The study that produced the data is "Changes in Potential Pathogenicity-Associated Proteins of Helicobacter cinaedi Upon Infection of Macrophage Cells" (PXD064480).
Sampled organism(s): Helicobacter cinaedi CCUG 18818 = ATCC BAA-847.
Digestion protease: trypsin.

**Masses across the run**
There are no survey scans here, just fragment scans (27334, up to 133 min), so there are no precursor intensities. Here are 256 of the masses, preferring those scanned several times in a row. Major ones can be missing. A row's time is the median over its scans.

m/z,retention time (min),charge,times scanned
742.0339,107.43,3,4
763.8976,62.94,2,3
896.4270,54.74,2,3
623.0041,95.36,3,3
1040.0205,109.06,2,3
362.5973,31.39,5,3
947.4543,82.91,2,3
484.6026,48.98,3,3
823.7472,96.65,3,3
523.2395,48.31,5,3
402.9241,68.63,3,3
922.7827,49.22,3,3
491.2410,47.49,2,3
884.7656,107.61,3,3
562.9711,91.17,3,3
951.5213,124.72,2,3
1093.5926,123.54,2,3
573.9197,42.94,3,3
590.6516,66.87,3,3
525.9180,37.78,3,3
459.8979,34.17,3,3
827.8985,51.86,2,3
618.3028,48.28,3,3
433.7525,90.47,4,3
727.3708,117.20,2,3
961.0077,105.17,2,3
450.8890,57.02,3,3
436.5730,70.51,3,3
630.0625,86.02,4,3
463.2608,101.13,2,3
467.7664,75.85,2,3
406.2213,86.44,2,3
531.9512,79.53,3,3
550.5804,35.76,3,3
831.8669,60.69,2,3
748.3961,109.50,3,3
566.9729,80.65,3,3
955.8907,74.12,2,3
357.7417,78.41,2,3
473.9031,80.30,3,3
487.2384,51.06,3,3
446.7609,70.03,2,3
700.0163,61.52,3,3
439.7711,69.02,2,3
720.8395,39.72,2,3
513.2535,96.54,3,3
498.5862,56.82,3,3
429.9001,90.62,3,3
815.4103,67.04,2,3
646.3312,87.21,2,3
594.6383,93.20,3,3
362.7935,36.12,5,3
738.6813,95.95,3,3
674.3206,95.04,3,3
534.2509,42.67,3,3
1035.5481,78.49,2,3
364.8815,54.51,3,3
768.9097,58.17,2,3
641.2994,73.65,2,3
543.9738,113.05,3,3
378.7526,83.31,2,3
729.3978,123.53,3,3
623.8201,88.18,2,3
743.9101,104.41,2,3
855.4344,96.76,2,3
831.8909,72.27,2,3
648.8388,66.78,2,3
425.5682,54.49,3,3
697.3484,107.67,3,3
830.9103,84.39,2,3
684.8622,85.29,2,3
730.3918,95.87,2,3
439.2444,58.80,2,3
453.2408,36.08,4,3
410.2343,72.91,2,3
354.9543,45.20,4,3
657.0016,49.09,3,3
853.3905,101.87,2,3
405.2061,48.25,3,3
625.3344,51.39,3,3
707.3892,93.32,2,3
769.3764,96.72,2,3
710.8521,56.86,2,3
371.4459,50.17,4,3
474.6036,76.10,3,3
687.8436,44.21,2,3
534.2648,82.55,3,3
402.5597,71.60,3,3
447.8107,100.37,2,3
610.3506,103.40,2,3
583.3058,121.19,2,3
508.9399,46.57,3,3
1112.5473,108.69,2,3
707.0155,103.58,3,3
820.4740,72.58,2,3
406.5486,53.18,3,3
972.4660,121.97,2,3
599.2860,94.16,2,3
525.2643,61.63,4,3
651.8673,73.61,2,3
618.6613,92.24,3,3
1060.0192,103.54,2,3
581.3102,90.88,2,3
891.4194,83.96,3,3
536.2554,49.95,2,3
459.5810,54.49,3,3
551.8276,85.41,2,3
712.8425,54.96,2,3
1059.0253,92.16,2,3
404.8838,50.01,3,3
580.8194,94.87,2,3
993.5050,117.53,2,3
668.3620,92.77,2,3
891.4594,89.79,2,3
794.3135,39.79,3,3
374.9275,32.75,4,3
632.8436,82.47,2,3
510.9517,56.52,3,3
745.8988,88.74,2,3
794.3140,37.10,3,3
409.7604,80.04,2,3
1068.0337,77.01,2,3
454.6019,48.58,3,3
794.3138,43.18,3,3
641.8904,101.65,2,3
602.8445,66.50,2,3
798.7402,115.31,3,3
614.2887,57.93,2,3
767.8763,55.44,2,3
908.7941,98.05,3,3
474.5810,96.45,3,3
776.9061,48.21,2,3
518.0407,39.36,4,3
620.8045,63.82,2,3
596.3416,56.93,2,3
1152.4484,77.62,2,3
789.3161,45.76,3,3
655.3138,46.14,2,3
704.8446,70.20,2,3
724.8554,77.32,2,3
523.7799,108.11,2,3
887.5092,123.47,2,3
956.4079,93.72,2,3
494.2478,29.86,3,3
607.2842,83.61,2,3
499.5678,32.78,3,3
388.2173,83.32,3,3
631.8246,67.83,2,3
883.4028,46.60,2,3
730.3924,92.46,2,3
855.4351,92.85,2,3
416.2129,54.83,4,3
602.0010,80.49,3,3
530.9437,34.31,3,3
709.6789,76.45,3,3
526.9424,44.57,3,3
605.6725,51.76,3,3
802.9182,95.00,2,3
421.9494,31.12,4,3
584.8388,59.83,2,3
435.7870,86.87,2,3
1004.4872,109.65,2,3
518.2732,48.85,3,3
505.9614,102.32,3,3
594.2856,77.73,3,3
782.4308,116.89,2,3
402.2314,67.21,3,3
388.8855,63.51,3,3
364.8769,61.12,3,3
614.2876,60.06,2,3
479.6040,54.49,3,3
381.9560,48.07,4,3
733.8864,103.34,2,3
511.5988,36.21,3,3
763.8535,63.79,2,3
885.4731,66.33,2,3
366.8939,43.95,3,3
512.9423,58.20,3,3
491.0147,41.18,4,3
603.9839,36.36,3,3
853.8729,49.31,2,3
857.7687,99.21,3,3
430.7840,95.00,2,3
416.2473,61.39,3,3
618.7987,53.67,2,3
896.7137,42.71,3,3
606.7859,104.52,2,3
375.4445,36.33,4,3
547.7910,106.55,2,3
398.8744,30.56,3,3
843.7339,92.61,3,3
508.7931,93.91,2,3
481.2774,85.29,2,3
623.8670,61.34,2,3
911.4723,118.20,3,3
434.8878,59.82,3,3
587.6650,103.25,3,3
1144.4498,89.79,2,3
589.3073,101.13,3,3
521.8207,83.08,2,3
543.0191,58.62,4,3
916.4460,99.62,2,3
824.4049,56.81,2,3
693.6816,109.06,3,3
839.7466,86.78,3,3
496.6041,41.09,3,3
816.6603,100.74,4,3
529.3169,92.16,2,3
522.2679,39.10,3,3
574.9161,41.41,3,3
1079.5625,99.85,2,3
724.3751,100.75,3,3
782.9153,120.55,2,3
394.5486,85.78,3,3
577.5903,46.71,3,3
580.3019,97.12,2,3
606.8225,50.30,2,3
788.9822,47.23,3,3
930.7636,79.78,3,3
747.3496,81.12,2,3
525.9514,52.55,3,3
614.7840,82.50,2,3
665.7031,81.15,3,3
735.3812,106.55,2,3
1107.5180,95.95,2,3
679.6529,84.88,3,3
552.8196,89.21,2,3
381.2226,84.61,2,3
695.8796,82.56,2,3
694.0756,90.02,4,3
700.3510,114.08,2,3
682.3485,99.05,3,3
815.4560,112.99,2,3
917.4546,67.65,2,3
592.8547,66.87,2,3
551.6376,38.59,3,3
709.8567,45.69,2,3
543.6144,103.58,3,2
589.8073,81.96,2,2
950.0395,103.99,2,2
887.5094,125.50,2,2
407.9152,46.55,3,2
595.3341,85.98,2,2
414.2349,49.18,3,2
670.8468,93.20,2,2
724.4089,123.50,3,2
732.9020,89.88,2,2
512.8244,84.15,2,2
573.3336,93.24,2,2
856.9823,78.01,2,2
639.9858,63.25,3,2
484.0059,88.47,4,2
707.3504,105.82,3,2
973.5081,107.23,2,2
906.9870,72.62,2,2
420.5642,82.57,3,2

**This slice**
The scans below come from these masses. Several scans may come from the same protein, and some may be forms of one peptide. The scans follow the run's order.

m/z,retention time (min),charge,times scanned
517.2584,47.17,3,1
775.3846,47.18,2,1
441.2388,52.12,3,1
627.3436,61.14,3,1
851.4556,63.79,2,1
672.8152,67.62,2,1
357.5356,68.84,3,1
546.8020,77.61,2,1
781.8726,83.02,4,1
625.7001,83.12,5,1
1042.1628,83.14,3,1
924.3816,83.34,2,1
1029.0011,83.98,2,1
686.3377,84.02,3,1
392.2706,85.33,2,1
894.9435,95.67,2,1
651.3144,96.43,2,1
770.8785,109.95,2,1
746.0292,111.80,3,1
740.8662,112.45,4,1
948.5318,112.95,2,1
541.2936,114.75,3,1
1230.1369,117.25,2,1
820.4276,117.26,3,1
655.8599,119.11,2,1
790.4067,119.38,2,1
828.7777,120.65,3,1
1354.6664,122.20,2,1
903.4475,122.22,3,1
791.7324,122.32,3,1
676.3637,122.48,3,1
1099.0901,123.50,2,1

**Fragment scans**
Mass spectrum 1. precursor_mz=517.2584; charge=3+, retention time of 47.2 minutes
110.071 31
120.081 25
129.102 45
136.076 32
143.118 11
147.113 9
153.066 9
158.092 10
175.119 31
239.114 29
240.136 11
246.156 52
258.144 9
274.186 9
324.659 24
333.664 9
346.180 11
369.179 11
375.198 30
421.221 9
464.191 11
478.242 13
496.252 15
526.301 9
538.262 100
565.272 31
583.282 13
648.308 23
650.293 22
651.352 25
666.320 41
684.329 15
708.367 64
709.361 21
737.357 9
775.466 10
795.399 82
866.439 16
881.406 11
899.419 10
Assigned peaks:
ion	m/z
y1	175.119
y2	246.156
y3	375.198
y4	538.262
y5	651.352
y6	708.367
y7	795.399
y8	866.439
b2	239.114
b5	496.252
b6	583.282
b7	684.329
b10	899.419
y1-17	158.092
b4-18	421.221
b5-18	478.242
b6-18	565.272
b7-18	666.320
b7-18^2	333.664
b8-18	737.357
b8-18^2	369.179
b10-18	881.406
int. LSG-18	240.136
int. LSG	258.144
imm. H	110.071
imm. Y	136.076
Putative peptide: HTLSGSTASGLYEAR
How sure: 99%
Source protein: Carboxynorspermidine/carboxyspermidine decarboxylase (nspC, A0AAI8QGC8)

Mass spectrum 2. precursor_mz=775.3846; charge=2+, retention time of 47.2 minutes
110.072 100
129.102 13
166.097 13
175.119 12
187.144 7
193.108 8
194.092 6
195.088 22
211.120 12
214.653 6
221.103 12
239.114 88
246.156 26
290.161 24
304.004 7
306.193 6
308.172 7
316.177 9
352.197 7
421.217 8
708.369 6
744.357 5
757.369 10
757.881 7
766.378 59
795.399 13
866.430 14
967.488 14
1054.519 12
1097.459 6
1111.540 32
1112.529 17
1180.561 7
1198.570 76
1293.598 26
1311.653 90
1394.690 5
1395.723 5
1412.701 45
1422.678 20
Same neutral mass as scan 1, in a different charge state and at about the same time. Shared peaks include that scan's b2, y1, y2, y6, y7 and y8.
Assigned peaks:
ion	m/z
y1	175.119
y2	246.156
y6	708.369
y7	795.399
y8	866.430
y9	967.488
y10	1054.519
y11	1111.540
y12	1198.570
y13	1311.653
y14	1412.701
b2	239.114
b3	352.197
y12-18	1180.561
y14-18	1394.690
b2-18	221.103
b4-18	421.217
a2	211.120
precursor-18^2	766.378
imm. H	110.072
Putative peptide: HTLSGSTASGLYEAR
How sure: 99%
Source protein: Carboxynorspermidine/carboxyspermidine decarboxylase (nspC, A0AAI8QGC8)

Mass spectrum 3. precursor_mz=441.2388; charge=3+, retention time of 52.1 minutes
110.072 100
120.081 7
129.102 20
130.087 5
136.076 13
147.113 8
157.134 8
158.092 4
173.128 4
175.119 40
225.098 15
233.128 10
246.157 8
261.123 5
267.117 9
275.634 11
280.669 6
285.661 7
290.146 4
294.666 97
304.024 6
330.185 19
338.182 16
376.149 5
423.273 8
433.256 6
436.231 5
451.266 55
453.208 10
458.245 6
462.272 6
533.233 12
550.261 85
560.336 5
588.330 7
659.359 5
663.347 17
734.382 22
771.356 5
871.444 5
Assigned peaks:
ion	m/z
y1	175.119
y2	290.146
y3	453.208
y4	550.261
y4^2	275.634
y5	663.347
y6	734.382
y7	871.444
b2	225.098
b3	338.182
b4	451.266
b5	588.330
b5^2	294.666
b6	659.359
b6^2	330.185
y1-17	158.092
y4-17	533.233
b4-18	433.256
b5-18^2	285.661
a4	423.273
int. PY-28	233.128
int. PY	261.123
int. PYD	376.149
imm. H	110.072
imm. Y	136.076
Putative peptide: HSIIHALPYDR
How sure: 99%
Source protein: Carbamoyltransferase (hypF, A0AAI8MLP4)

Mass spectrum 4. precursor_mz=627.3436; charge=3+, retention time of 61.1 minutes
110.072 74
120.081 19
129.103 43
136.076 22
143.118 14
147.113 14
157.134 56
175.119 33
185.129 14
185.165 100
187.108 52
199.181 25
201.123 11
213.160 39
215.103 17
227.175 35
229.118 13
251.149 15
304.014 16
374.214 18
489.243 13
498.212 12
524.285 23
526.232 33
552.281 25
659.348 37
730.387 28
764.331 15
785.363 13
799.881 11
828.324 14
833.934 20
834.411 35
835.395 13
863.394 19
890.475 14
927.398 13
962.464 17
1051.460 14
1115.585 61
Assigned peaks:
ion	m/z
y1	147.113
y8	890.475
y10	1115.585
y15^2	833.934
b2	213.160
y1-18	129.103
y2-17	201.123
a2	185.165
imm. H	110.072
imm. Y	136.076
Putative peptide: VIVSDLHPQYASTHLAK as its M+1 isotope
How sure: 80%
Source protein: Carbamoyltransferase (hypF, A0AAI8MLP4), if the peptide is right

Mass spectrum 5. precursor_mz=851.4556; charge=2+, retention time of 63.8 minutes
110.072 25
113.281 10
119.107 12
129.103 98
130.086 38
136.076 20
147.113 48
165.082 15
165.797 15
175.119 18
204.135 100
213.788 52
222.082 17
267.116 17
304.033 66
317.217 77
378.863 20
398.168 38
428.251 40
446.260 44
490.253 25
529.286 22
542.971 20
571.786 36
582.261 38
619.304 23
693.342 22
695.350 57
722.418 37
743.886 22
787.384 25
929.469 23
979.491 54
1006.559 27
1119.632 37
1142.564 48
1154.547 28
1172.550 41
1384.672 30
Assigned peaks:
ion	m/z
y1	147.113
y2	204.135
y3	317.217
y4	446.260
y6	722.418
y9	1006.559
y10	1119.632
b5	582.261
b6	695.350
b9	979.491
b9^2	490.253
b10	1142.564
b10^2	571.786
b12	1384.672
y1-18	129.103
y1-17	130.086
y4-18	428.251
imm. H	110.072
imm. Y	136.076
Putative peptide: SKNDHIANVYIELGK as its M+1 isotope
How sure: 99%
Source protein: Ribonucleoside-diphosphate reductase subunit beta (HCBAA847_0333, A0AAI8MMD5)

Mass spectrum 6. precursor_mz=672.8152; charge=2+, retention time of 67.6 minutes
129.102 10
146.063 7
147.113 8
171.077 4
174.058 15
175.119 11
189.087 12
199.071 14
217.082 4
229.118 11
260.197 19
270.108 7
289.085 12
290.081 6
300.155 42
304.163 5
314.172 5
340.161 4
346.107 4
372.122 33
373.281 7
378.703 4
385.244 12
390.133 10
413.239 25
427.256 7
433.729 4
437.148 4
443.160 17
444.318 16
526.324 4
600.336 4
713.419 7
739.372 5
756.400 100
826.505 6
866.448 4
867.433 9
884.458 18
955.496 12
Assigned peaks:
ion	m/z
y1	175.119
y2	304.163
y6	756.400
y6^2	378.703
y7	884.458
y8	955.496
b1	174.058
b2	289.085
b3	390.133
y6-17	739.372
y7-18	866.448
y7-17	867.433
y7-18^2	433.729
b3-18	372.122
b4-18	443.160
a1	146.063
int. DT-28	189.087
int. DT-18	199.071
int. DT	217.082
int. PQN	340.161
Putative peptide: [Acetyl]-MDTAQPQNIER
How sure: 99%
Source protein: Ribonucleoside-diphosphate reductase subunit beta (HCBAA847_0333, A0AAI8MMD5)

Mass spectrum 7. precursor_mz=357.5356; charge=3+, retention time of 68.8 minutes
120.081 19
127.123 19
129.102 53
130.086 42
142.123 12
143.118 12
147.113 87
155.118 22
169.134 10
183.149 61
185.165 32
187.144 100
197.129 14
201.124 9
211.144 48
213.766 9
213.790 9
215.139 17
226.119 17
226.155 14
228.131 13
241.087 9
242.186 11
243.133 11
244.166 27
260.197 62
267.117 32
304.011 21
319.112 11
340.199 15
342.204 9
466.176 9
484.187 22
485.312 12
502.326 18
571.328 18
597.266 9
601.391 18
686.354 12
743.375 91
Assigned peaks:
ion	m/z
y1	147.113
y2	260.197
y3^2	187.144
y4^2	244.166
b2	226.119
y1-18	129.102
y1-17	130.086
y2-18	242.186
Putative peptide: QPTEQNLLK
How sure: 60%
Source protein: Ribonucleoside-diphosphate reductase subunit beta (HCBAA847_0333, A0AAI8MMD5), if the peptide is right

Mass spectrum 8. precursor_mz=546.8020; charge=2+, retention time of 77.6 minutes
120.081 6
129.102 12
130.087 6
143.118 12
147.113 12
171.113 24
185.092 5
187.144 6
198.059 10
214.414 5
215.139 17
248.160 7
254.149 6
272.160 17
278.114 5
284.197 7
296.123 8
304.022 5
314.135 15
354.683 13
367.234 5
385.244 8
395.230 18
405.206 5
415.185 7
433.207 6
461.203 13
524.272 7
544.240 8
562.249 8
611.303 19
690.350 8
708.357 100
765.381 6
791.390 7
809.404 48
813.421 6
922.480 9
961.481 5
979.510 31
Assigned peaks:
ion	m/z
y1	147.113
y2	248.160
y3	395.230
y4	524.272
y5	611.303
y6	708.357
y6^2	354.683
y7	809.404
y7^2	405.206
y8	922.480
y9	979.510
b2	171.113
b3	284.197
b4	385.244
y1-18	129.102
y1-17	130.087
y6-18	690.350
y7-18	791.390
b4-18	367.234
a2	143.118
int. PS	185.092
int. IT-28	187.144
int. IT	215.139
int. GIT-18	254.149
int. GIT	272.160
int. PSE-18	296.123
int. PSE	314.135
int. TPSE	415.185
int. PSEF	461.203
int. PSEFT	562.249
imm. F	120.081
Putative peptide: LGITPSEFTK
How sure: 99%
Source protein: Carboxynorspermidine/carboxyspermidine decarboxylase (nspC, A0AAI8QGC8)

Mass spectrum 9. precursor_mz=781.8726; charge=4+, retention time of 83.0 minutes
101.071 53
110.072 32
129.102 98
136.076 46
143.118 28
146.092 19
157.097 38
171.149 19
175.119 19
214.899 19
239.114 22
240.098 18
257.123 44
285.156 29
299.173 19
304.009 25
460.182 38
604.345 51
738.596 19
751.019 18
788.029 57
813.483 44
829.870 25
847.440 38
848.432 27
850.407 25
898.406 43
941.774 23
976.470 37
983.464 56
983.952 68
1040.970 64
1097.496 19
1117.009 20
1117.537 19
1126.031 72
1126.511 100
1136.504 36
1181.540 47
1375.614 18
Assigned peaks:
ion	m/z
y1	175.119
y6	604.345
y8	847.440
y9	976.470
y10	1136.504
y14^2	829.870
y15^2	898.406
y17^2	983.464
y18^2	1040.970
y19^2	1097.496
y20^2	1126.031
y20^3	751.019
y23^3	850.407
b2	157.097
b3	285.156
b25^2	1375.614
y20-18^2	1117.009
y21-17^2	1181.540
a2	129.102
int. HT	239.114
int. QQ	257.123
int. GLQ	299.173
imm. Q	101.071
imm. H	110.072
imm. Y	136.076
Putative peptide: GVQQYGLQGIDGLHFHTHC[Carbamidomethyl]EQDSAALSR
How sure: 99%
Source protein: Carboxynorspermidine/carboxyspermidine decarboxylase (nspC, A0AAI8QGC8)

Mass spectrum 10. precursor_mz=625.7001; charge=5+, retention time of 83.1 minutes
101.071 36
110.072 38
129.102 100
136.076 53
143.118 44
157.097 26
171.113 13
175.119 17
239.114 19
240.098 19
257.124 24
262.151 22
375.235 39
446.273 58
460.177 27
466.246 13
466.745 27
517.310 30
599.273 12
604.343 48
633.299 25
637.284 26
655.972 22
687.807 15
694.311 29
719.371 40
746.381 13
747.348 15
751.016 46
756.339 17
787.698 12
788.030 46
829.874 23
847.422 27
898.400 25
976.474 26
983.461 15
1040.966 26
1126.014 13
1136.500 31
Same neutral mass as scan 9, at another charge and at about the same time. Recurring here: that scan's y9, y10, y14^2, y15^2, y17^2, y18^2, y20^2 and y20^3.
Assigned peaks:
ion	m/z
y1	175.119
y2	262.151
y3	375.235
y4	446.273
y5	517.310
y6	604.343
y7	719.371
y8	847.422
y9	976.474
y10	1136.500
y11^2	637.284
y12^2	687.807
y13^2	756.339
y14^2	829.874
y15^2	898.400
y15^3	599.273
y17^2	983.461
y17^3	655.972
y18^2	1040.966
y18^3	694.311
y20^2	1126.014
y20^3	751.016
b2	157.097
b6	633.299
b7	746.381
a2	129.102
int. GL-28	143.118
int. GL	171.113
int. HT	239.114
int. QQ	257.124
imm. Q	101.071
imm. H	110.072
imm. Y	136.076
Putative peptide: GVQQYGLQGIDGLHFHTHC[Carbamidomethyl]EQDSAALSR
How sure: 99%
Source protein: Carboxynorspermidine/carboxyspermidine decarboxylase (nspC, A0AAI8QGC8)

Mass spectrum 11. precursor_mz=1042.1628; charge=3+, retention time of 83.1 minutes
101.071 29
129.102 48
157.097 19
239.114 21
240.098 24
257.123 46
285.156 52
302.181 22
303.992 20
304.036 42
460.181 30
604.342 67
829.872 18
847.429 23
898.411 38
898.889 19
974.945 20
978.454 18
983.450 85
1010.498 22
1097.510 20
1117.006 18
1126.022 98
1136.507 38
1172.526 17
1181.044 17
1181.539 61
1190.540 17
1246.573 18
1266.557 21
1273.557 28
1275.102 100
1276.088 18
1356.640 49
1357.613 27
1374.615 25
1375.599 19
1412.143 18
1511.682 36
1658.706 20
Same neutral mass as scan 10, in a different charge state and at about the same time. The peaks in common include scan 10's b2, y6, y8, y10, y14^2, y15^2, y17^2 and y20^2.
Assigned peaks:
ion	m/z
y6	604.342
y8	847.429
y10	1136.507
y11	1273.557
y12	1374.615
y13	1511.682
y14	1658.706
y14^2	829.872
y15^2	898.411
y17^2	983.450
y19^2	1097.510
y20^2	1126.022
y22^2	1246.573
y23^2	1275.102
y24^2	1356.640
b2	157.097
b3	285.156
b25^2	1375.599
y17-17^2	974.945
y20-18^2	1117.006
y21-18^2	1181.044
y21-17^2	1181.539
y25-17^2	1412.143
a2	129.102
int. HT	239.114
int. QQ	257.123
imm. Q	101.071
Putative peptide: GVQQYGLQGIDGLHFHTHC[Carbamidomethyl]EQDSAALSR
How sure: 99%
Source protein: Carboxynorspermidine/carboxyspermidine decarboxylase (nspC, A0AAI8QGC8)

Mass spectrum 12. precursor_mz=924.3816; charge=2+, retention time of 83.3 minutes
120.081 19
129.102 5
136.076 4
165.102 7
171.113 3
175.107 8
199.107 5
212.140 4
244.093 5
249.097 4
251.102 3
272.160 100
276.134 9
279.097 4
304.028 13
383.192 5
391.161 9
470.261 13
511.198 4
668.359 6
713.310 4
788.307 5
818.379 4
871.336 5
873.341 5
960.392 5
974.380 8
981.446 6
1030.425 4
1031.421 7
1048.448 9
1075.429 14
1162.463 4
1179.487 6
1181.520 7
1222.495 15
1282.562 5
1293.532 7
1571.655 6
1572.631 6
Assigned peaks:
ion	m/z
y6	713.310
y7	873.341
y8	974.380
y9	1075.429
y10	1222.495
y11	1293.532
b2	276.134
b3	391.161
imm. F	120.081
imm. Y	136.076
Putative peptide: FQDYAFTTC[Carbamidomethyl]SYC[Carbamidomethyl]GAR as its M+1 isotope
How sure: 99%
Source protein: Carbamoyltransferase (hypF, A0AAI8MLP4)

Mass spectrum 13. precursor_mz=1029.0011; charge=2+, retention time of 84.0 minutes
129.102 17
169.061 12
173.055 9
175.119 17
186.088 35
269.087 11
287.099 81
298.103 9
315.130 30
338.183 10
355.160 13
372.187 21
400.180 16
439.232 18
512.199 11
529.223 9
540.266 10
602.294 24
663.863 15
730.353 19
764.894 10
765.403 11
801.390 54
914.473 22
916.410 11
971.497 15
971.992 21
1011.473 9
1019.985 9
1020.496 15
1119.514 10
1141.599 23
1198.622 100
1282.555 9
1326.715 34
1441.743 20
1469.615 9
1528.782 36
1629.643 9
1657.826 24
Assigned peaks:
ion	m/z
y1	175.119
y2	338.183
y3	439.232
y4	602.294
y5	730.353
y6	801.390
y7	914.473
y9	1141.599
y10	1198.622
y11	1326.715
y11^2	663.863
y12	1441.743
y13	1528.782
y13^2	764.894
y14	1657.826
y17^2	971.497
b2	173.055
b3	287.099
b4	400.180
b5	529.223
b9	916.410
b3-18	269.087
b5-17	512.199
b10-18	1011.473
a4	372.187
precursor-18^2	1019.985
precursor-17^2	1020.496
y13^2 iso1	765.403
y17^2 iso1	971.992
Putative peptide: DGNIESDKGINIAQYTYR
How sure: 99%
Source protein: Carboxynorspermidine/carboxyspermidine decarboxylase (nspC, A0AAI8QGC8)

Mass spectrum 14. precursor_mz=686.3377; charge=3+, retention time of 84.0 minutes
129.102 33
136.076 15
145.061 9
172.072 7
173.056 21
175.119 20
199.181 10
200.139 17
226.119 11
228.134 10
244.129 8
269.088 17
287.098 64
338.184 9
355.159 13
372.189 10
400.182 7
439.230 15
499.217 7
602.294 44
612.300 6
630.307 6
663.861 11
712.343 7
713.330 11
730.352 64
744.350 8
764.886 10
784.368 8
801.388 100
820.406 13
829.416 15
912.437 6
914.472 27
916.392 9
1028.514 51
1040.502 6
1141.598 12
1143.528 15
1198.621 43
Same neutral mass as scan 13, at another charge and at about the same time. The peaks in common include that scan's y4, y5, y6, y7, y9, y10, y11^2 and y13^2.
Assigned peaks:
ion	m/z
y1	175.119
y2	338.184
y3	439.230
y4	602.294
y5	730.352
y6	801.388
y7	914.472
y8	1028.514
y9	1141.598
y10	1198.621
y11^2	663.861
y13^2	764.886
y14^2	829.416
b2	173.056
b3	287.098
b4	400.182
b9	916.392
b11	1143.528
y5-18	712.343
y5-17	713.330
y6-17	784.368
y14-18^2	820.406
b3-18	269.088
a2	145.061
a4	372.189
int. GN	172.072
int. NI-28	200.139
int. NI	228.134
int. DK	244.129
imm. Y	136.076
Putative peptide: DGNIESDKGINIAQYTYR
How sure: 99%
Source protein: Carboxynorspermidine/carboxyspermidine decarboxylase (nspC, A0AAI8QGC8)

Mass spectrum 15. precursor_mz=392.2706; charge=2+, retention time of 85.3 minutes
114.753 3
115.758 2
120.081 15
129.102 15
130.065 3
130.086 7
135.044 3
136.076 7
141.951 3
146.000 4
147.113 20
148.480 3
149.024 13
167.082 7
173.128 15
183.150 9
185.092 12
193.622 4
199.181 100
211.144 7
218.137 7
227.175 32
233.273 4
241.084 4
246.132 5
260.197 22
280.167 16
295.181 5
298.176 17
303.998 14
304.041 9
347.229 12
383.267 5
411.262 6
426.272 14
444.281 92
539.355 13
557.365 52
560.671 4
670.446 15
Assigned peaks:
ion	m/z
y1	147.113
y2	260.197
y3	347.229
y4	444.281
y5	557.365
y6	670.446
b2	227.175
y1-18	129.102
y1-17	130.086
y4-18	426.272
y5-18	539.355
a2	199.181
precursor-18^2	383.267
int. PS-18	167.082
int. IP-28	183.150
int. PS	185.092
int. IP	211.144
int. IPS-18	280.167
int. IPS	298.176
int. IIPS	411.262
Putative peptide: LIIPSLK
How sure: 99%
Source protein: Carbamoyltransferase (hypF, A0AAI8MLP4)

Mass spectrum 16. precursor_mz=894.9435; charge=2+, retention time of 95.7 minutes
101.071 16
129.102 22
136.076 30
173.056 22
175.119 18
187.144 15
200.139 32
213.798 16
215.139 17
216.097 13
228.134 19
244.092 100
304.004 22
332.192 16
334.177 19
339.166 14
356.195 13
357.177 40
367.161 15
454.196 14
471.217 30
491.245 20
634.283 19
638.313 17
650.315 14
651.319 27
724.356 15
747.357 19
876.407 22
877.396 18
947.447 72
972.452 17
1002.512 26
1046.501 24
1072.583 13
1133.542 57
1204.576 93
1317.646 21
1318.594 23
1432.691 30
Assigned peaks:
ion	m/z
y1	175.119
y5	634.283
y6	747.357
y7	876.407
y8	947.447
y9	1046.501
y10	1133.542
y11	1204.576
y12	1317.646
y13	1432.691
b2	228.134
b3	356.195
b4	471.217
b3-17	339.166
b4-17	454.196
b6-17	638.313
b7-18	724.356
a2	200.139
int. QD-28	216.097
int. QD	244.092
int. LQD	357.177
imm. Q	101.071
Putative peptide: NLQDIASVAEINESER as its M+1 isotope
How sure: 99%
Source protein: Carbamoyltransferase (hypF, A0AAI8MLP4)

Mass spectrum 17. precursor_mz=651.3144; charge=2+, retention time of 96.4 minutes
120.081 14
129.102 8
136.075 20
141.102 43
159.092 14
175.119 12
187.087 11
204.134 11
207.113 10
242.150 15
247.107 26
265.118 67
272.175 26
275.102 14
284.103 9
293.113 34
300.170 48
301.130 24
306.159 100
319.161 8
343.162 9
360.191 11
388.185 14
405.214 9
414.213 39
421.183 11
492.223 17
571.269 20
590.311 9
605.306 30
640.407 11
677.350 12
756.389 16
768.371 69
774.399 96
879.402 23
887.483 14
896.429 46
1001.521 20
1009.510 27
Assigned peaks:
ion	m/z
y1	175.119
y2	306.159
y3	421.183
y4	492.223
y5	605.306
y6	768.371
y7	896.429
y8	1009.510
b2	293.113
y7-17	879.402
b2-18	275.102
b3-18	388.185
a2	265.118
int. IQ	242.150
int. YIQ	405.214
imm. Y	136.075
Putative peptide: EYIQYLADMR
How sure: 99%
Source protein: Ribonucleoside-diphosphate reductase subunit beta (HCBAA847_0333, A0AAI8MMD5)

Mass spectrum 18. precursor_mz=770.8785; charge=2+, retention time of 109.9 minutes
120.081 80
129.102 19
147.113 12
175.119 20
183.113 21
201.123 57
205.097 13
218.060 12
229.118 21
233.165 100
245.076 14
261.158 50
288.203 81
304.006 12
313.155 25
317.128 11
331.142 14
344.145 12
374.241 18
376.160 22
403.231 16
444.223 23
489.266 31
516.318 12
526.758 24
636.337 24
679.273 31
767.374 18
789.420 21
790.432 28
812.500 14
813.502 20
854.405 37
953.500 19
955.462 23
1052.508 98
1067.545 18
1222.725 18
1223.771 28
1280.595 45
Assigned peaks:
ion	m/z
y1	147.113
y3	374.241
y4	489.266
y5	636.337
y6	767.374
y7	854.405
y8	955.462
y9	1052.508
y9^2	526.758
b2	261.158
b12	1280.595
y1-18	129.102
a2	233.165
int. DL-28	201.123
int. FG	205.097
int. DL	229.118
int. FGGN	376.160
int. PTSMFD	679.273
imm. F	120.081
Putative peptide: IFGGNPTSMFDLNK
How sure: 99%
Source protein: Ribonucleoside-diphosphate reductase subunit beta (HCBAA847_0333, A0AAI8MMD5)

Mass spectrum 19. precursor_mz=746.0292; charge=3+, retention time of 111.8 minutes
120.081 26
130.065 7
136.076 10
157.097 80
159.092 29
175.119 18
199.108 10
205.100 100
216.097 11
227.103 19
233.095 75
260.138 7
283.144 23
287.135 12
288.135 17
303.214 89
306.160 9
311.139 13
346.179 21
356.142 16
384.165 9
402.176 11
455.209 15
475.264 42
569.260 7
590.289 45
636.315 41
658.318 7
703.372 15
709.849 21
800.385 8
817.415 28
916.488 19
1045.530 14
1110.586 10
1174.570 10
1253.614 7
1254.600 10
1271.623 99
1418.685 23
Assigned peaks:
ion	m/z
y1	175.119
y2	303.214
y4	475.264
y5	590.289
y6	703.372
y7	817.415
y8	916.488
y9	1045.530
y10	1174.570
y11	1271.623
y11^2	636.315
y12	1418.685
y12^2	709.849
b2	233.095
b3	346.179
y5-17^2	287.135
y11-18	1253.614
y11-17	1254.600
a2	205.100
int. PE-28	199.108
int. NT	216.097
int. PE	227.103
int. TW-28	260.138
int. TW	288.135
int. PEE	356.142
int. NTW-18	384.165
int. NTW	402.176
int. PEEVN	569.260
imm. F	120.081
imm. W	159.092
Putative peptide: TMLANTWFPEEVNLN[Deamidated]GDKR
How sure: 99%
Source protein: Ribonucleoside-diphosphate reductase subunit beta (HCBAA847_0333, A0AAI8MMD5)

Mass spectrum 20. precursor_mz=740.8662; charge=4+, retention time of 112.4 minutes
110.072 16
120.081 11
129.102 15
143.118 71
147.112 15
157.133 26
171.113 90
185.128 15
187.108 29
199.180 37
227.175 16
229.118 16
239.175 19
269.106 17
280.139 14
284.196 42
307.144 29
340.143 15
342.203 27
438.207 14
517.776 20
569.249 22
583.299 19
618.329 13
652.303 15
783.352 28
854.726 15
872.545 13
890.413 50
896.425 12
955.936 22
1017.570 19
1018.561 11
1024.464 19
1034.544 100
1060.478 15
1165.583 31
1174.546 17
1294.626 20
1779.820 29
Assigned peaks:
ion	m/z
y1	147.112
y2	307.144
y5	618.329
y8	1034.544
y8^2	517.776
y9	1165.583
y9^2	583.299
y10	1294.626
y14	1779.820
y14^2	890.413
y15^2	955.936
y16^2	1024.464
y20^2	1174.546
y20^3	783.352
y22^3	854.726
b2	171.113
b3	284.196
y1-18	129.102
a2	143.118
int. AI-28	157.133
int. AI	185.128
int. VS	187.108
int. IL-28	199.180
int. IL	227.175
int. LD	229.118
int. HM	269.106
int. AAH	280.139
int. AHM	340.143
int. ILD	342.203
imm. H	110.072
Putative peptide: VAILDVSAAAHMPDC[Carbamidomethyl]LEMPYRPTLC[Carbamidomethyl]K as its M+2 isotope
How sure: 99%
Source protein: Carboxynorspermidine/carboxyspermidine decarboxylase (nspC, A0AAI8QGC8)

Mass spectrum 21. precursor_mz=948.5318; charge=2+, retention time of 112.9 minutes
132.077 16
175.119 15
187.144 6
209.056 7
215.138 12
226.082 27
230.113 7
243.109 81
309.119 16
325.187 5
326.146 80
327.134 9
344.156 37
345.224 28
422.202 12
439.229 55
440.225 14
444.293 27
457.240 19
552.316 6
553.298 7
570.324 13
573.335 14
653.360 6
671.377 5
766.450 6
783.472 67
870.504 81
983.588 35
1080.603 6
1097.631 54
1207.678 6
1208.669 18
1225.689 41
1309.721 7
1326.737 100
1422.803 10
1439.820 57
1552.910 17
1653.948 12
Assigned peaks:
ion	m/z
y1	175.119
y3	345.224
y4	444.293
y5	573.335
y7	783.472
y8	870.504
y9	983.588
y10	1097.631
y11	1225.689
y12	1326.737
y13	1439.820
y14	1552.910
y15	1653.948
b2	243.109
b3	344.156
b4	457.240
b5	570.324
b6	671.377
y7-17	766.450
y10-17	1080.603
y11-18	1207.678
y11-17	1208.669
y12-17	1309.721
y13-17	1422.803
b2-17	226.082
b3-18	326.146
b3-17	327.134
b4-18	439.229
b5-18	552.316
b5-17	553.298
b6-18	653.360
int. TL-28	187.144
int. TL	215.138
int. QT	230.113
Putative peptide: NQTLLTQNLSPIEVGLR
How sure: 99%
Source protein: Carboxynorspermidine/carboxyspermidine decarboxylase (nspC, A0AAI8QGC8)

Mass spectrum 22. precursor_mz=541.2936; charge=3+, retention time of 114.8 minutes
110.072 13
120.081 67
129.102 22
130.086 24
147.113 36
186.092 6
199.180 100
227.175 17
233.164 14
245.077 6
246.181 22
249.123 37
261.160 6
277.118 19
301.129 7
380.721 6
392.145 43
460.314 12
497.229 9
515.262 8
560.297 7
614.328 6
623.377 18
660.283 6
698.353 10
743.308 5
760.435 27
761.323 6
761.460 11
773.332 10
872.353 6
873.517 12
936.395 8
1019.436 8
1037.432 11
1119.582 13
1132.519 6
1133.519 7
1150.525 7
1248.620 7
Assigned peaks:
ion	m/z
y1	147.113
y2	246.181
y4	460.314
y5	623.377
y6	760.435
y6^2	380.721
y7	873.517
y9	1119.582
y9^2	560.297
y10	1248.620
y11^2	698.353
b2	227.175
y1-18	129.102
y1-17	130.086
a2	199.180
int. IF-28	233.164
int. ED	245.077
int. FE-28	249.123
int. IF	261.160
int. FE	277.118
int. HY	301.129
int. FED	392.145
int. LHYT	515.262
imm. H	110.072
imm. F	120.081
Putative peptide: IIFEDMLHYTIVK
How sure: 99%
Source protein: Carboxynorspermidine/carboxyspermidine decarboxylase (nspC, A0AAI8QGC8)

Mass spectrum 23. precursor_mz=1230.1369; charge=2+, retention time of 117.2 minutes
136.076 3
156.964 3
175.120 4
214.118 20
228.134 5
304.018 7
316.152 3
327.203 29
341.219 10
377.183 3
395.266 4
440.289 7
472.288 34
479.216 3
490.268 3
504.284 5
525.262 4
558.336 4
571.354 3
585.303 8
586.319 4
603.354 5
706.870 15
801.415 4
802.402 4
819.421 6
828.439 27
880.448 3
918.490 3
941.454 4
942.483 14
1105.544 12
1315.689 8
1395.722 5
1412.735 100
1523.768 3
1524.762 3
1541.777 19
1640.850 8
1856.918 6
Assigned peaks:
ion	m/z
y1	175.120
y4	472.288
y5	571.354
y7	828.439
y8	942.483
y9	1105.544
y11	1315.689
y12	1412.735
y12^2	706.870
y13	1541.777
y14	1640.850
y16	1856.918
b2	214.118
b3	327.203
b4	440.289
b5	603.354
b7	819.421
b8	918.490
y12-17	1395.722
y13-18	1523.768
y13-17	1524.762
b5-17	586.319
b7-18	801.415
b7-17	802.402
int. NL	228.134
int. SEV	316.152
int. NLL	341.219
int. YSEV	479.216
int. NLLY	504.284
int. PPIYN	585.303
imm. Y	136.076
Putative peptide: VNLLYSEVEPPIYNPC[Carbamidomethyl]VPLSR
How sure: 99%
Source protein: Carboxynorspermidine/carboxyspermidine decarboxylase (nspC, A0AAI8QGC8)

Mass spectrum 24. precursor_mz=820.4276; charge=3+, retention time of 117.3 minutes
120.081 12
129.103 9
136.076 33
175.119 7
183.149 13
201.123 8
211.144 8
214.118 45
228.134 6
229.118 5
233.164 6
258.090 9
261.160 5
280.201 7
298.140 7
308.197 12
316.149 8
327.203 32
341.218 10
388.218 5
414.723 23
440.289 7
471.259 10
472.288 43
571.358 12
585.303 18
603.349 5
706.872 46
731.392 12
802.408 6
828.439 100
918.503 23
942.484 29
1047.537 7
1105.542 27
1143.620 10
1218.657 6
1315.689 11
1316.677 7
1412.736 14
Same neutral mass as scan 23, in a different charge state and at about the same time. Shared peaks include scan 23's y4, y5, y7, y8, y9, y11, y12 and y12^2.
Assigned peaks:
ion	m/z
y1	175.119
y4	472.288
y5	571.358
y6	731.392
y7	828.439
y7^2	414.723
y8	942.484
y9	1105.542
y11	1315.689
y12	1412.736
y12^2	706.872
b2	214.118
b3	327.203
b4	440.289
b5	603.349
b8	918.503
b9	1047.537
y4-17^2	228.134
int. PI-28	183.149
int. LS	201.123
int. PI	211.144
int. EV	229.118
int. PC[Carbamidomethyl]	258.090
int. SEV-18	298.140
int. PPI	308.197
int. SEV	316.149
int. NLL	341.218
int. PPIY	471.259
int. PPIYN	585.303
imm. Y	136.076
Putative peptide: VNLLYSEVEPPIYNPC[Carbamidomethyl]VPLSR
How sure: 99%
Source protein: Carboxynorspermidine/carboxyspermidine decarboxylase (nspC, A0AAI8QGC8)

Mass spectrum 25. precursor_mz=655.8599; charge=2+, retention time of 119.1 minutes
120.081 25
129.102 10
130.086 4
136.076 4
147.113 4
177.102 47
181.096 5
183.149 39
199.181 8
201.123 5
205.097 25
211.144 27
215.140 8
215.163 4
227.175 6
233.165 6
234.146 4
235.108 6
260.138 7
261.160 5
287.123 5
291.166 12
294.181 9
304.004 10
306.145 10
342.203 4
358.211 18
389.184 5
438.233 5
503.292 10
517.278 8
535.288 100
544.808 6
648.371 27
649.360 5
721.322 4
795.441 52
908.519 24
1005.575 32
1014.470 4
Assigned peaks:
ion	m/z
y1	147.113
y2	234.146
y3	291.166
y4	438.233
y5	535.288
y6	648.371
y7	795.441
y8	908.519
y9	1005.575
y9^2	503.292
b2	205.097
b3	306.145
y1-18	129.102
y1-17	130.086
y5-18	517.278
y10-18^2	544.808
a2	177.102
int. PL-28	183.149
int. PL	211.144
int. LF-28	233.165
int. LF	261.160
int. PLF	358.211
int. PFGS	389.184
imm. F	120.081
Putative peptide: GFTPLFLPFGSK
How sure: 99%
Source protein: Carbamoyltransferase (hypF, A0AAI8MLP4)

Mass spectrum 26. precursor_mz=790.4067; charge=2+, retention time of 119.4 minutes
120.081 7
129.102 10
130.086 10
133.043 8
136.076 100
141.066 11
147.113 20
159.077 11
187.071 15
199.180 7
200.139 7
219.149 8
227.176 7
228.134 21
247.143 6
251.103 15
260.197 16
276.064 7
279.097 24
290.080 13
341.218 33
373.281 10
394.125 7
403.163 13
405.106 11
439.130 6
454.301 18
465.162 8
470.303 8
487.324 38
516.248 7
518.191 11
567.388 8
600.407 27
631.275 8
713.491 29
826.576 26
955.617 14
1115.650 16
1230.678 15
Assigned peaks:
ion	m/z
y1	147.113
y2	260.197
y3	373.281
y4	487.324
y5	600.407
y6	713.491
y7	826.576
y8	955.617
y9	1115.650
y10	1230.678
b2	187.071
b4	465.162
y1-18	129.102
y1-17	130.086
a2	159.077
int. LL-28	199.180
int. IN-28	200.139
int. LL	227.176
int. IN	228.134
int. DY-28	251.103
int. DC[Carbamidomethyl]	276.064
int. DY	279.097
int. C[Carbamidomethyl]E	290.080
int. LIN	341.218
int. DYD	394.125
int. C[Carbamidomethyl]EL	403.163
int. DC[Carbamidomethyl]E	405.106
int. YDC[Carbamidomethyl]	439.130
int. LLIN	454.301
int. C[Carbamidomethyl]ELL	516.248
int. DC[Carbamidomethyl]EL	518.191
imm. C(cam)	133.043
imm. Y	136.076
Putative peptide: ADYDC[Carbamidomethyl]ELLINLIK
How sure: 99%
Source protein: Carboxynorspermidine/carboxyspermidine decarboxylase (nspC, A0AAI8QGC8)

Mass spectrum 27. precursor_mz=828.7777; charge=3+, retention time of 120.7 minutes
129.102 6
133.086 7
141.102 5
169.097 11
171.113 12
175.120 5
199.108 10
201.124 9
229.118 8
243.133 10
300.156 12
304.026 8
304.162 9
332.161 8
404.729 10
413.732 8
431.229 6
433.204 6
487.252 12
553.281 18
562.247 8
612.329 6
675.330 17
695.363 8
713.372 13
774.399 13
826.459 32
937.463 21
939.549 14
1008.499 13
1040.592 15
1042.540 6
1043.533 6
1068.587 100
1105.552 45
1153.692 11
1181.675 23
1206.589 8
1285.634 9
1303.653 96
Assigned peaks:
ion	m/z
y1	175.120
y2	304.162
y3	433.204
y4	562.247
y5	675.330
y6	774.399
y7	937.463
y8	1008.499
y9	1105.552
y9^2	553.281
y10	1206.589
y11	1303.653
b5	612.329
b6	713.372
b7	826.459
b7^2	413.732
b8	939.549
b9	1068.587
b10	1181.675
y11-18	1285.634
b6-18	695.363
b7-18^2	404.729
a9	1040.592
int. PA-28	141.102
int. PA	169.097
int. PT-28	171.113
int. PT	199.108
int. LE	243.133
int. PAY	332.161
int. PAYV	431.229
Putative peptide: MRNPLTLLEIPTPAYVLEEER
How sure: 99%
Source protein: Carboxynorspermidine/carboxyspermidine decarboxylase (nspC, A0AAI8QGC8)

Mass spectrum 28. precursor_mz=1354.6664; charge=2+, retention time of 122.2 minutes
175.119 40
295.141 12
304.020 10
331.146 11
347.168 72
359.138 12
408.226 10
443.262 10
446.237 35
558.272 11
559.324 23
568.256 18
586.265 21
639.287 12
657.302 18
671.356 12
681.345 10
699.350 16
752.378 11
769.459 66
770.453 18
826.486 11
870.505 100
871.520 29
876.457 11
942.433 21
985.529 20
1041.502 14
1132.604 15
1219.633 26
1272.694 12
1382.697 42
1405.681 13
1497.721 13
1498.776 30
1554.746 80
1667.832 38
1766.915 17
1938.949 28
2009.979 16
Assigned peaks:
ion	m/z
y1	175.119
y3	347.168
y4	446.237
y5	559.324
y7	769.459
y8	870.505
y9	985.529
y10	1132.604
y11	1219.633
y12	1382.697
y13	1497.721
y14	1554.746
y15	1667.832
y16	1766.915
y18	1938.949
y19	2009.979
b6	586.265
b7	699.350
b10	942.433
b11	1041.502
b5-18	408.226
b6-18	568.256
b7-18	681.345
b8-18	752.378
a6	558.272
a7	671.356
int. PTC[Carbamidomethyl]	359.138
Putative peptide: LGGPTC[Carbamidomethyl]LAGDVIGDYSFDTPLLVGDR
How sure: 99%
Source protein: Carboxynorspermidine/carboxyspermidine decarboxylase (nspC, A0AAI8QGC8)

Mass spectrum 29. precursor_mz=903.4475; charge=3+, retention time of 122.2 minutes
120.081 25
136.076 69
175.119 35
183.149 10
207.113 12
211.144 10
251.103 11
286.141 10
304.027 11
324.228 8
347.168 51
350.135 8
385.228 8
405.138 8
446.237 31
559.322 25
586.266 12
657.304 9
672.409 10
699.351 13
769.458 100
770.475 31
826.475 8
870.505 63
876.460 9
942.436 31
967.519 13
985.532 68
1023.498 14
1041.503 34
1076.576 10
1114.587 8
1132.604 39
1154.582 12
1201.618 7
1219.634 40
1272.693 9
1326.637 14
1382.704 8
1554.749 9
Same neutral mass as scan 28, at another charge and at about the same time. The peaks in common include scan 28's y5, y7, y8, y9, y10, y11, y12 and y14.
Assigned peaks:
ion	m/z
y1	175.119
y3	347.168
y4	446.237
y5	559.322
y6	672.409
y7	769.458
y8	870.505
y9	985.532
y10	1132.604
y11	1219.634
y12	1382.704
y14	1554.749
b6	586.266
b7	699.351
b10	942.436
b11	1041.503
b12	1154.582
b14	1326.637
y9-18	967.519
y10-18	1114.587
y11-18	1201.618
b11-18	1023.498
int. PL-28	183.149
int. PL	211.144
int. YS	251.103
int. IGD	286.141
int. PLL	324.228
int. SFD	350.135
imm. F	120.081
imm. Y	136.076
Putative peptide: LGGPTC[Carbamidomethyl]LAGDVIGDYSFDTPLLVGDR
How sure: 99%
Source protein: Carboxynorspermidine/carboxyspermidine decarboxylase (nspC, A0AAI8QGC8)

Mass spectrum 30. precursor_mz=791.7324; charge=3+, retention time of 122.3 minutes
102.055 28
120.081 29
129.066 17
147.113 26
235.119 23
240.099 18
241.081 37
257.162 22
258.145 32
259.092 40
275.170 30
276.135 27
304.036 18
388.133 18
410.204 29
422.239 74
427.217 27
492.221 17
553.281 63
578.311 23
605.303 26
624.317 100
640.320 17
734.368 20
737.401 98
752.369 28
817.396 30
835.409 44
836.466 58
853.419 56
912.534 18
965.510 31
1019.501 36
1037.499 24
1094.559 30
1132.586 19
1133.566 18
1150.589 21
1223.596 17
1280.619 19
Assigned peaks:
ion	m/z
y1	147.113
y2	275.170
y3	422.239
y4	553.281
y5	624.317
y6	737.401
y7	836.466
y8	965.510
y9	1094.559
y10	1223.596
b4	492.221
b5	605.303
b6	752.369
b7	853.419
b7^2	427.217
b9	1037.499
b10	1150.589
b11^2	640.320
y2-18	257.162
y2-17	258.145
b2-18	240.099
b2-17	241.081
b6-18	734.368
b7-18	835.409
b9-18	1019.501
b10-18	1132.586
b10-17	1133.566
a1	102.055
int. PH	235.119
int. EE	259.092
int. FQ	276.135
int. EEE	388.133
imm. F	120.081
Putative peptide: EQPHLFTPSLEEEVIAMFQK
How sure: 99%
Source protein: Ribonucleoside-diphosphate reductase subunit beta (HCBAA847_0333, A0AAI8MMD5)

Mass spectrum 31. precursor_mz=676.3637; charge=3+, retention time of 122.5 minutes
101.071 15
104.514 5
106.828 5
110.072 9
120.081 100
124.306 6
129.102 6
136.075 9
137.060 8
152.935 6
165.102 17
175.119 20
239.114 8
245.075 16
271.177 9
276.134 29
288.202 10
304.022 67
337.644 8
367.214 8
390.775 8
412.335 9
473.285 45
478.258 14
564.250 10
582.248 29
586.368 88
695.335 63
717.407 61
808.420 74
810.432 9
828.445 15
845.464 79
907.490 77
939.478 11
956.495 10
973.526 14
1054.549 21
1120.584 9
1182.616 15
Assigned peaks:
ion	m/z
y1	175.119
y2	288.202
y4	473.285
y5	586.368
y6	717.407
y7	845.464
y8	973.526
y9	1120.584
b2	245.075
b5	582.248
b6	695.335
b7	808.420
b8	907.490
b9	1054.549
b10	1182.616
y2-17	271.177
y7-17	828.445
y8-17	956.495
int. TH	239.114
int. FQ	276.134
imm. Q	101.071
imm. H	110.072
imm. F	120.081
Putative peptide: DEVTHLLVFQQMINALR
How sure: 99%
Source protein: Ribonucleoside-diphosphate reductase subunit beta (HCBAA847_0333, A0AAI8MMD5)

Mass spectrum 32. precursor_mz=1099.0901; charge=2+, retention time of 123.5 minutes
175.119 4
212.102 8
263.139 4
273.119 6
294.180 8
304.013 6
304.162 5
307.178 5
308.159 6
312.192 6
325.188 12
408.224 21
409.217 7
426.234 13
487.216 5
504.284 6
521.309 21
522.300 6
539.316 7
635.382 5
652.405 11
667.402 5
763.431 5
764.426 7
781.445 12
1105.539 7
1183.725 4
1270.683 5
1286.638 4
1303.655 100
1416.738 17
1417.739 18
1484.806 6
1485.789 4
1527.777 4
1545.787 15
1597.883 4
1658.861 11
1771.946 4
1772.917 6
Compared with scan 27, the neutral mass is about 287.15 Da lighter. Recurring here: scan 27's y1, y2 and y11. Shifted by that mass: scan 27's b5 to 325.188 (b3 here), b6 to 426.234 (b4 here), b7 to 539.316 (b5 here), b8 to 652.405 (b6 here), b9 to 781.445 (b7 here).
Assigned peaks:
ion	m/z
y1	175.119
y2	304.162
y11	1303.655
y12	1416.738
y13	1545.787
y14	1658.861
y15	1771.946
b2	212.102
b3	325.188
b4	426.234
b5	539.316
b6	652.405
b7	781.445
y11-17	1286.638
y13-18	1527.777
b3-18	307.178
b3-17	308.159
b4-18	408.224
b5-18	521.309
b6-17	635.382
b7-18	763.431
b7-17	764.426
int. YV	263.139
int. PLT-18	294.180
int. PLT	312.192
int. PLTLLE	667.402
y12 iso1	1417.739
Putative peptide: NPLTLLEIPTPAYVLEEER
How sure: 99%
Source protein: Carboxynorspermidine/carboxyspermidine decarboxylase (nspC, A0AAI8QGC8)

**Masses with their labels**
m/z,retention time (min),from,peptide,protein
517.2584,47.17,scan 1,HTLSGSTASGLYEAR,nspC
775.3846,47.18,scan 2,HTLSGSTASGLYEAR,nspC
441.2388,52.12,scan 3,HSIIHALPYDR,hypF
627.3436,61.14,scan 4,VIVSDLHPQYASTHLAK as its M+1 isotope (uncertain),"hypF, if the peptide is right"
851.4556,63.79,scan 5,SKNDHIANVYIELGK as its M+1 isotope,Ribonucleoside-diphosphate reductase subunit beta (A0AAI8MMD5)
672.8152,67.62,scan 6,[Acetyl]-MDTAQPQNIER,Ribonucleoside-diphosphate reductase subunit beta (A0AAI8MMD5)
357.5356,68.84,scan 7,QPTEQNLLK (uncertain),"Ribonucleoside-diphosphate reductase subunit beta (A0AAI8MMD5), if the peptide is right"
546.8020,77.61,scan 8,LGITPSEFTK,nspC
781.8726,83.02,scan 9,GVQQYGLQGIDGLHFHTHC[Carbamidomethyl]EQDSAALSR,nspC
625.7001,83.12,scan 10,GVQQYGLQGIDGLHFHTHC[Carbamidomethyl]EQDSAALSR,nspC
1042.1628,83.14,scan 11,GVQQYGLQGIDGLHFHTHC[Carbamidomethyl]EQDSAALSR,nspC
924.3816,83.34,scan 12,FQDYAFTTC[Carbamidomethyl]SYC[Carbamidomethyl]GAR as its M+1 isotope,hypF
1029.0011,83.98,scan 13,DGNIESDKGINIAQYTYR,nspC
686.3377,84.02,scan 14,DGNIESDKGINIAQYTYR,nspC
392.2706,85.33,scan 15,LIIPSLK,hypF
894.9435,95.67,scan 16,NLQDIASVAEINESER as its M+1 isotope,hypF
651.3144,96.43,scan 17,EYIQYLADMR,Ribonucleoside-diphosphate reductase subunit beta (A0AAI8MMD5)
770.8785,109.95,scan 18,IFGGNPTSMFDLNK,Ribonucleoside-diphosphate reductase subunit beta (A0AAI8MMD5)
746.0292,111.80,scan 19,TMLANTWFPEEVNLN[Deamidated]GDKR,Ribonucleoside-diphosphate reductase subunit beta (A0AAI8MMD5)
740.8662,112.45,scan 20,VAILDVSAAAHMPDC[Carbamidomethyl]LEMPYRPTLC[Carbamidomethyl]K as its M+2 isotope,nspC
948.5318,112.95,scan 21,NQTLLTQNLSPIEVGLR,nspC
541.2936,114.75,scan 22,IIFEDMLHYTIVK,nspC
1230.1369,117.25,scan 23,VNLLYSEVEPPIYNPC[Carbamidomethyl]VPLSR,nspC
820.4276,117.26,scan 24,VNLLYSEVEPPIYNPC[Carbamidomethyl]VPLSR,nspC
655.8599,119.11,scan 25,GFTPLFLPFGSK,hypF
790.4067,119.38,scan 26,ADYDC[Carbamidomethyl]ELLINLIK,nspC
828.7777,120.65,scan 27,MRNPLTLLEIPTPAYVLEEER,nspC
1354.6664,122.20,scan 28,LGGPTC[Carbamidomethyl]LAGDVIGDYSFDTPLLVGDR,nspC
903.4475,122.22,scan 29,LGGPTC[Carbamidomethyl]LAGDVIGDYSFDTPLLVGDR,nspC
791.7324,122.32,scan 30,EQPHLFTPSLEEEVIAMFQK,Ribonucleoside-diphosphate reductase subunit beta (A0AAI8MMD5)
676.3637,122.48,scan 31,DEVTHLLVFQQMINALR,Ribonucleoside-diphosphate reductase subunit beta (A0AAI8MMD5)
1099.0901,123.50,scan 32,NPLTLLEIPTPAYVLEEER,nspC

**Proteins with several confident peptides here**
- Scans 1, 2, 8, 9, 10, 11, 13, 14, 20, 21, 22, 23, 24, 26, 27, 28, 29 and 32: 12 peptides of Carboxynorspermidine/carboxyspermidine decarboxylase (nspC, A0AAI8QGC8). These scans cover residues 1-21, 58-72, 140-215, 245-257, 297-322 and 326-382 of its 418 residues.
- Scans 3, 12, 15, 16 and 25: 5 peptides of Carbamoyltransferase (hypF, A0AAI8MLP4). These scans cover residues 155-180, 222-228, 298-313 and 444-455 of its 827 residues. Scan 4 may belong here too.
- Scans 5, 6, 17, 18, 19, 30 and 31: 7 peptides of Ribonucleoside-diphosphate reductase subunit beta (HCBAA847_0333, A0AAI8MMD5). These scans cover residues 1-11, 28-41, 53-71, 160-174, 225-241, 243-262 and 289-298 of its 348 residues. Scan 7 may belong here too.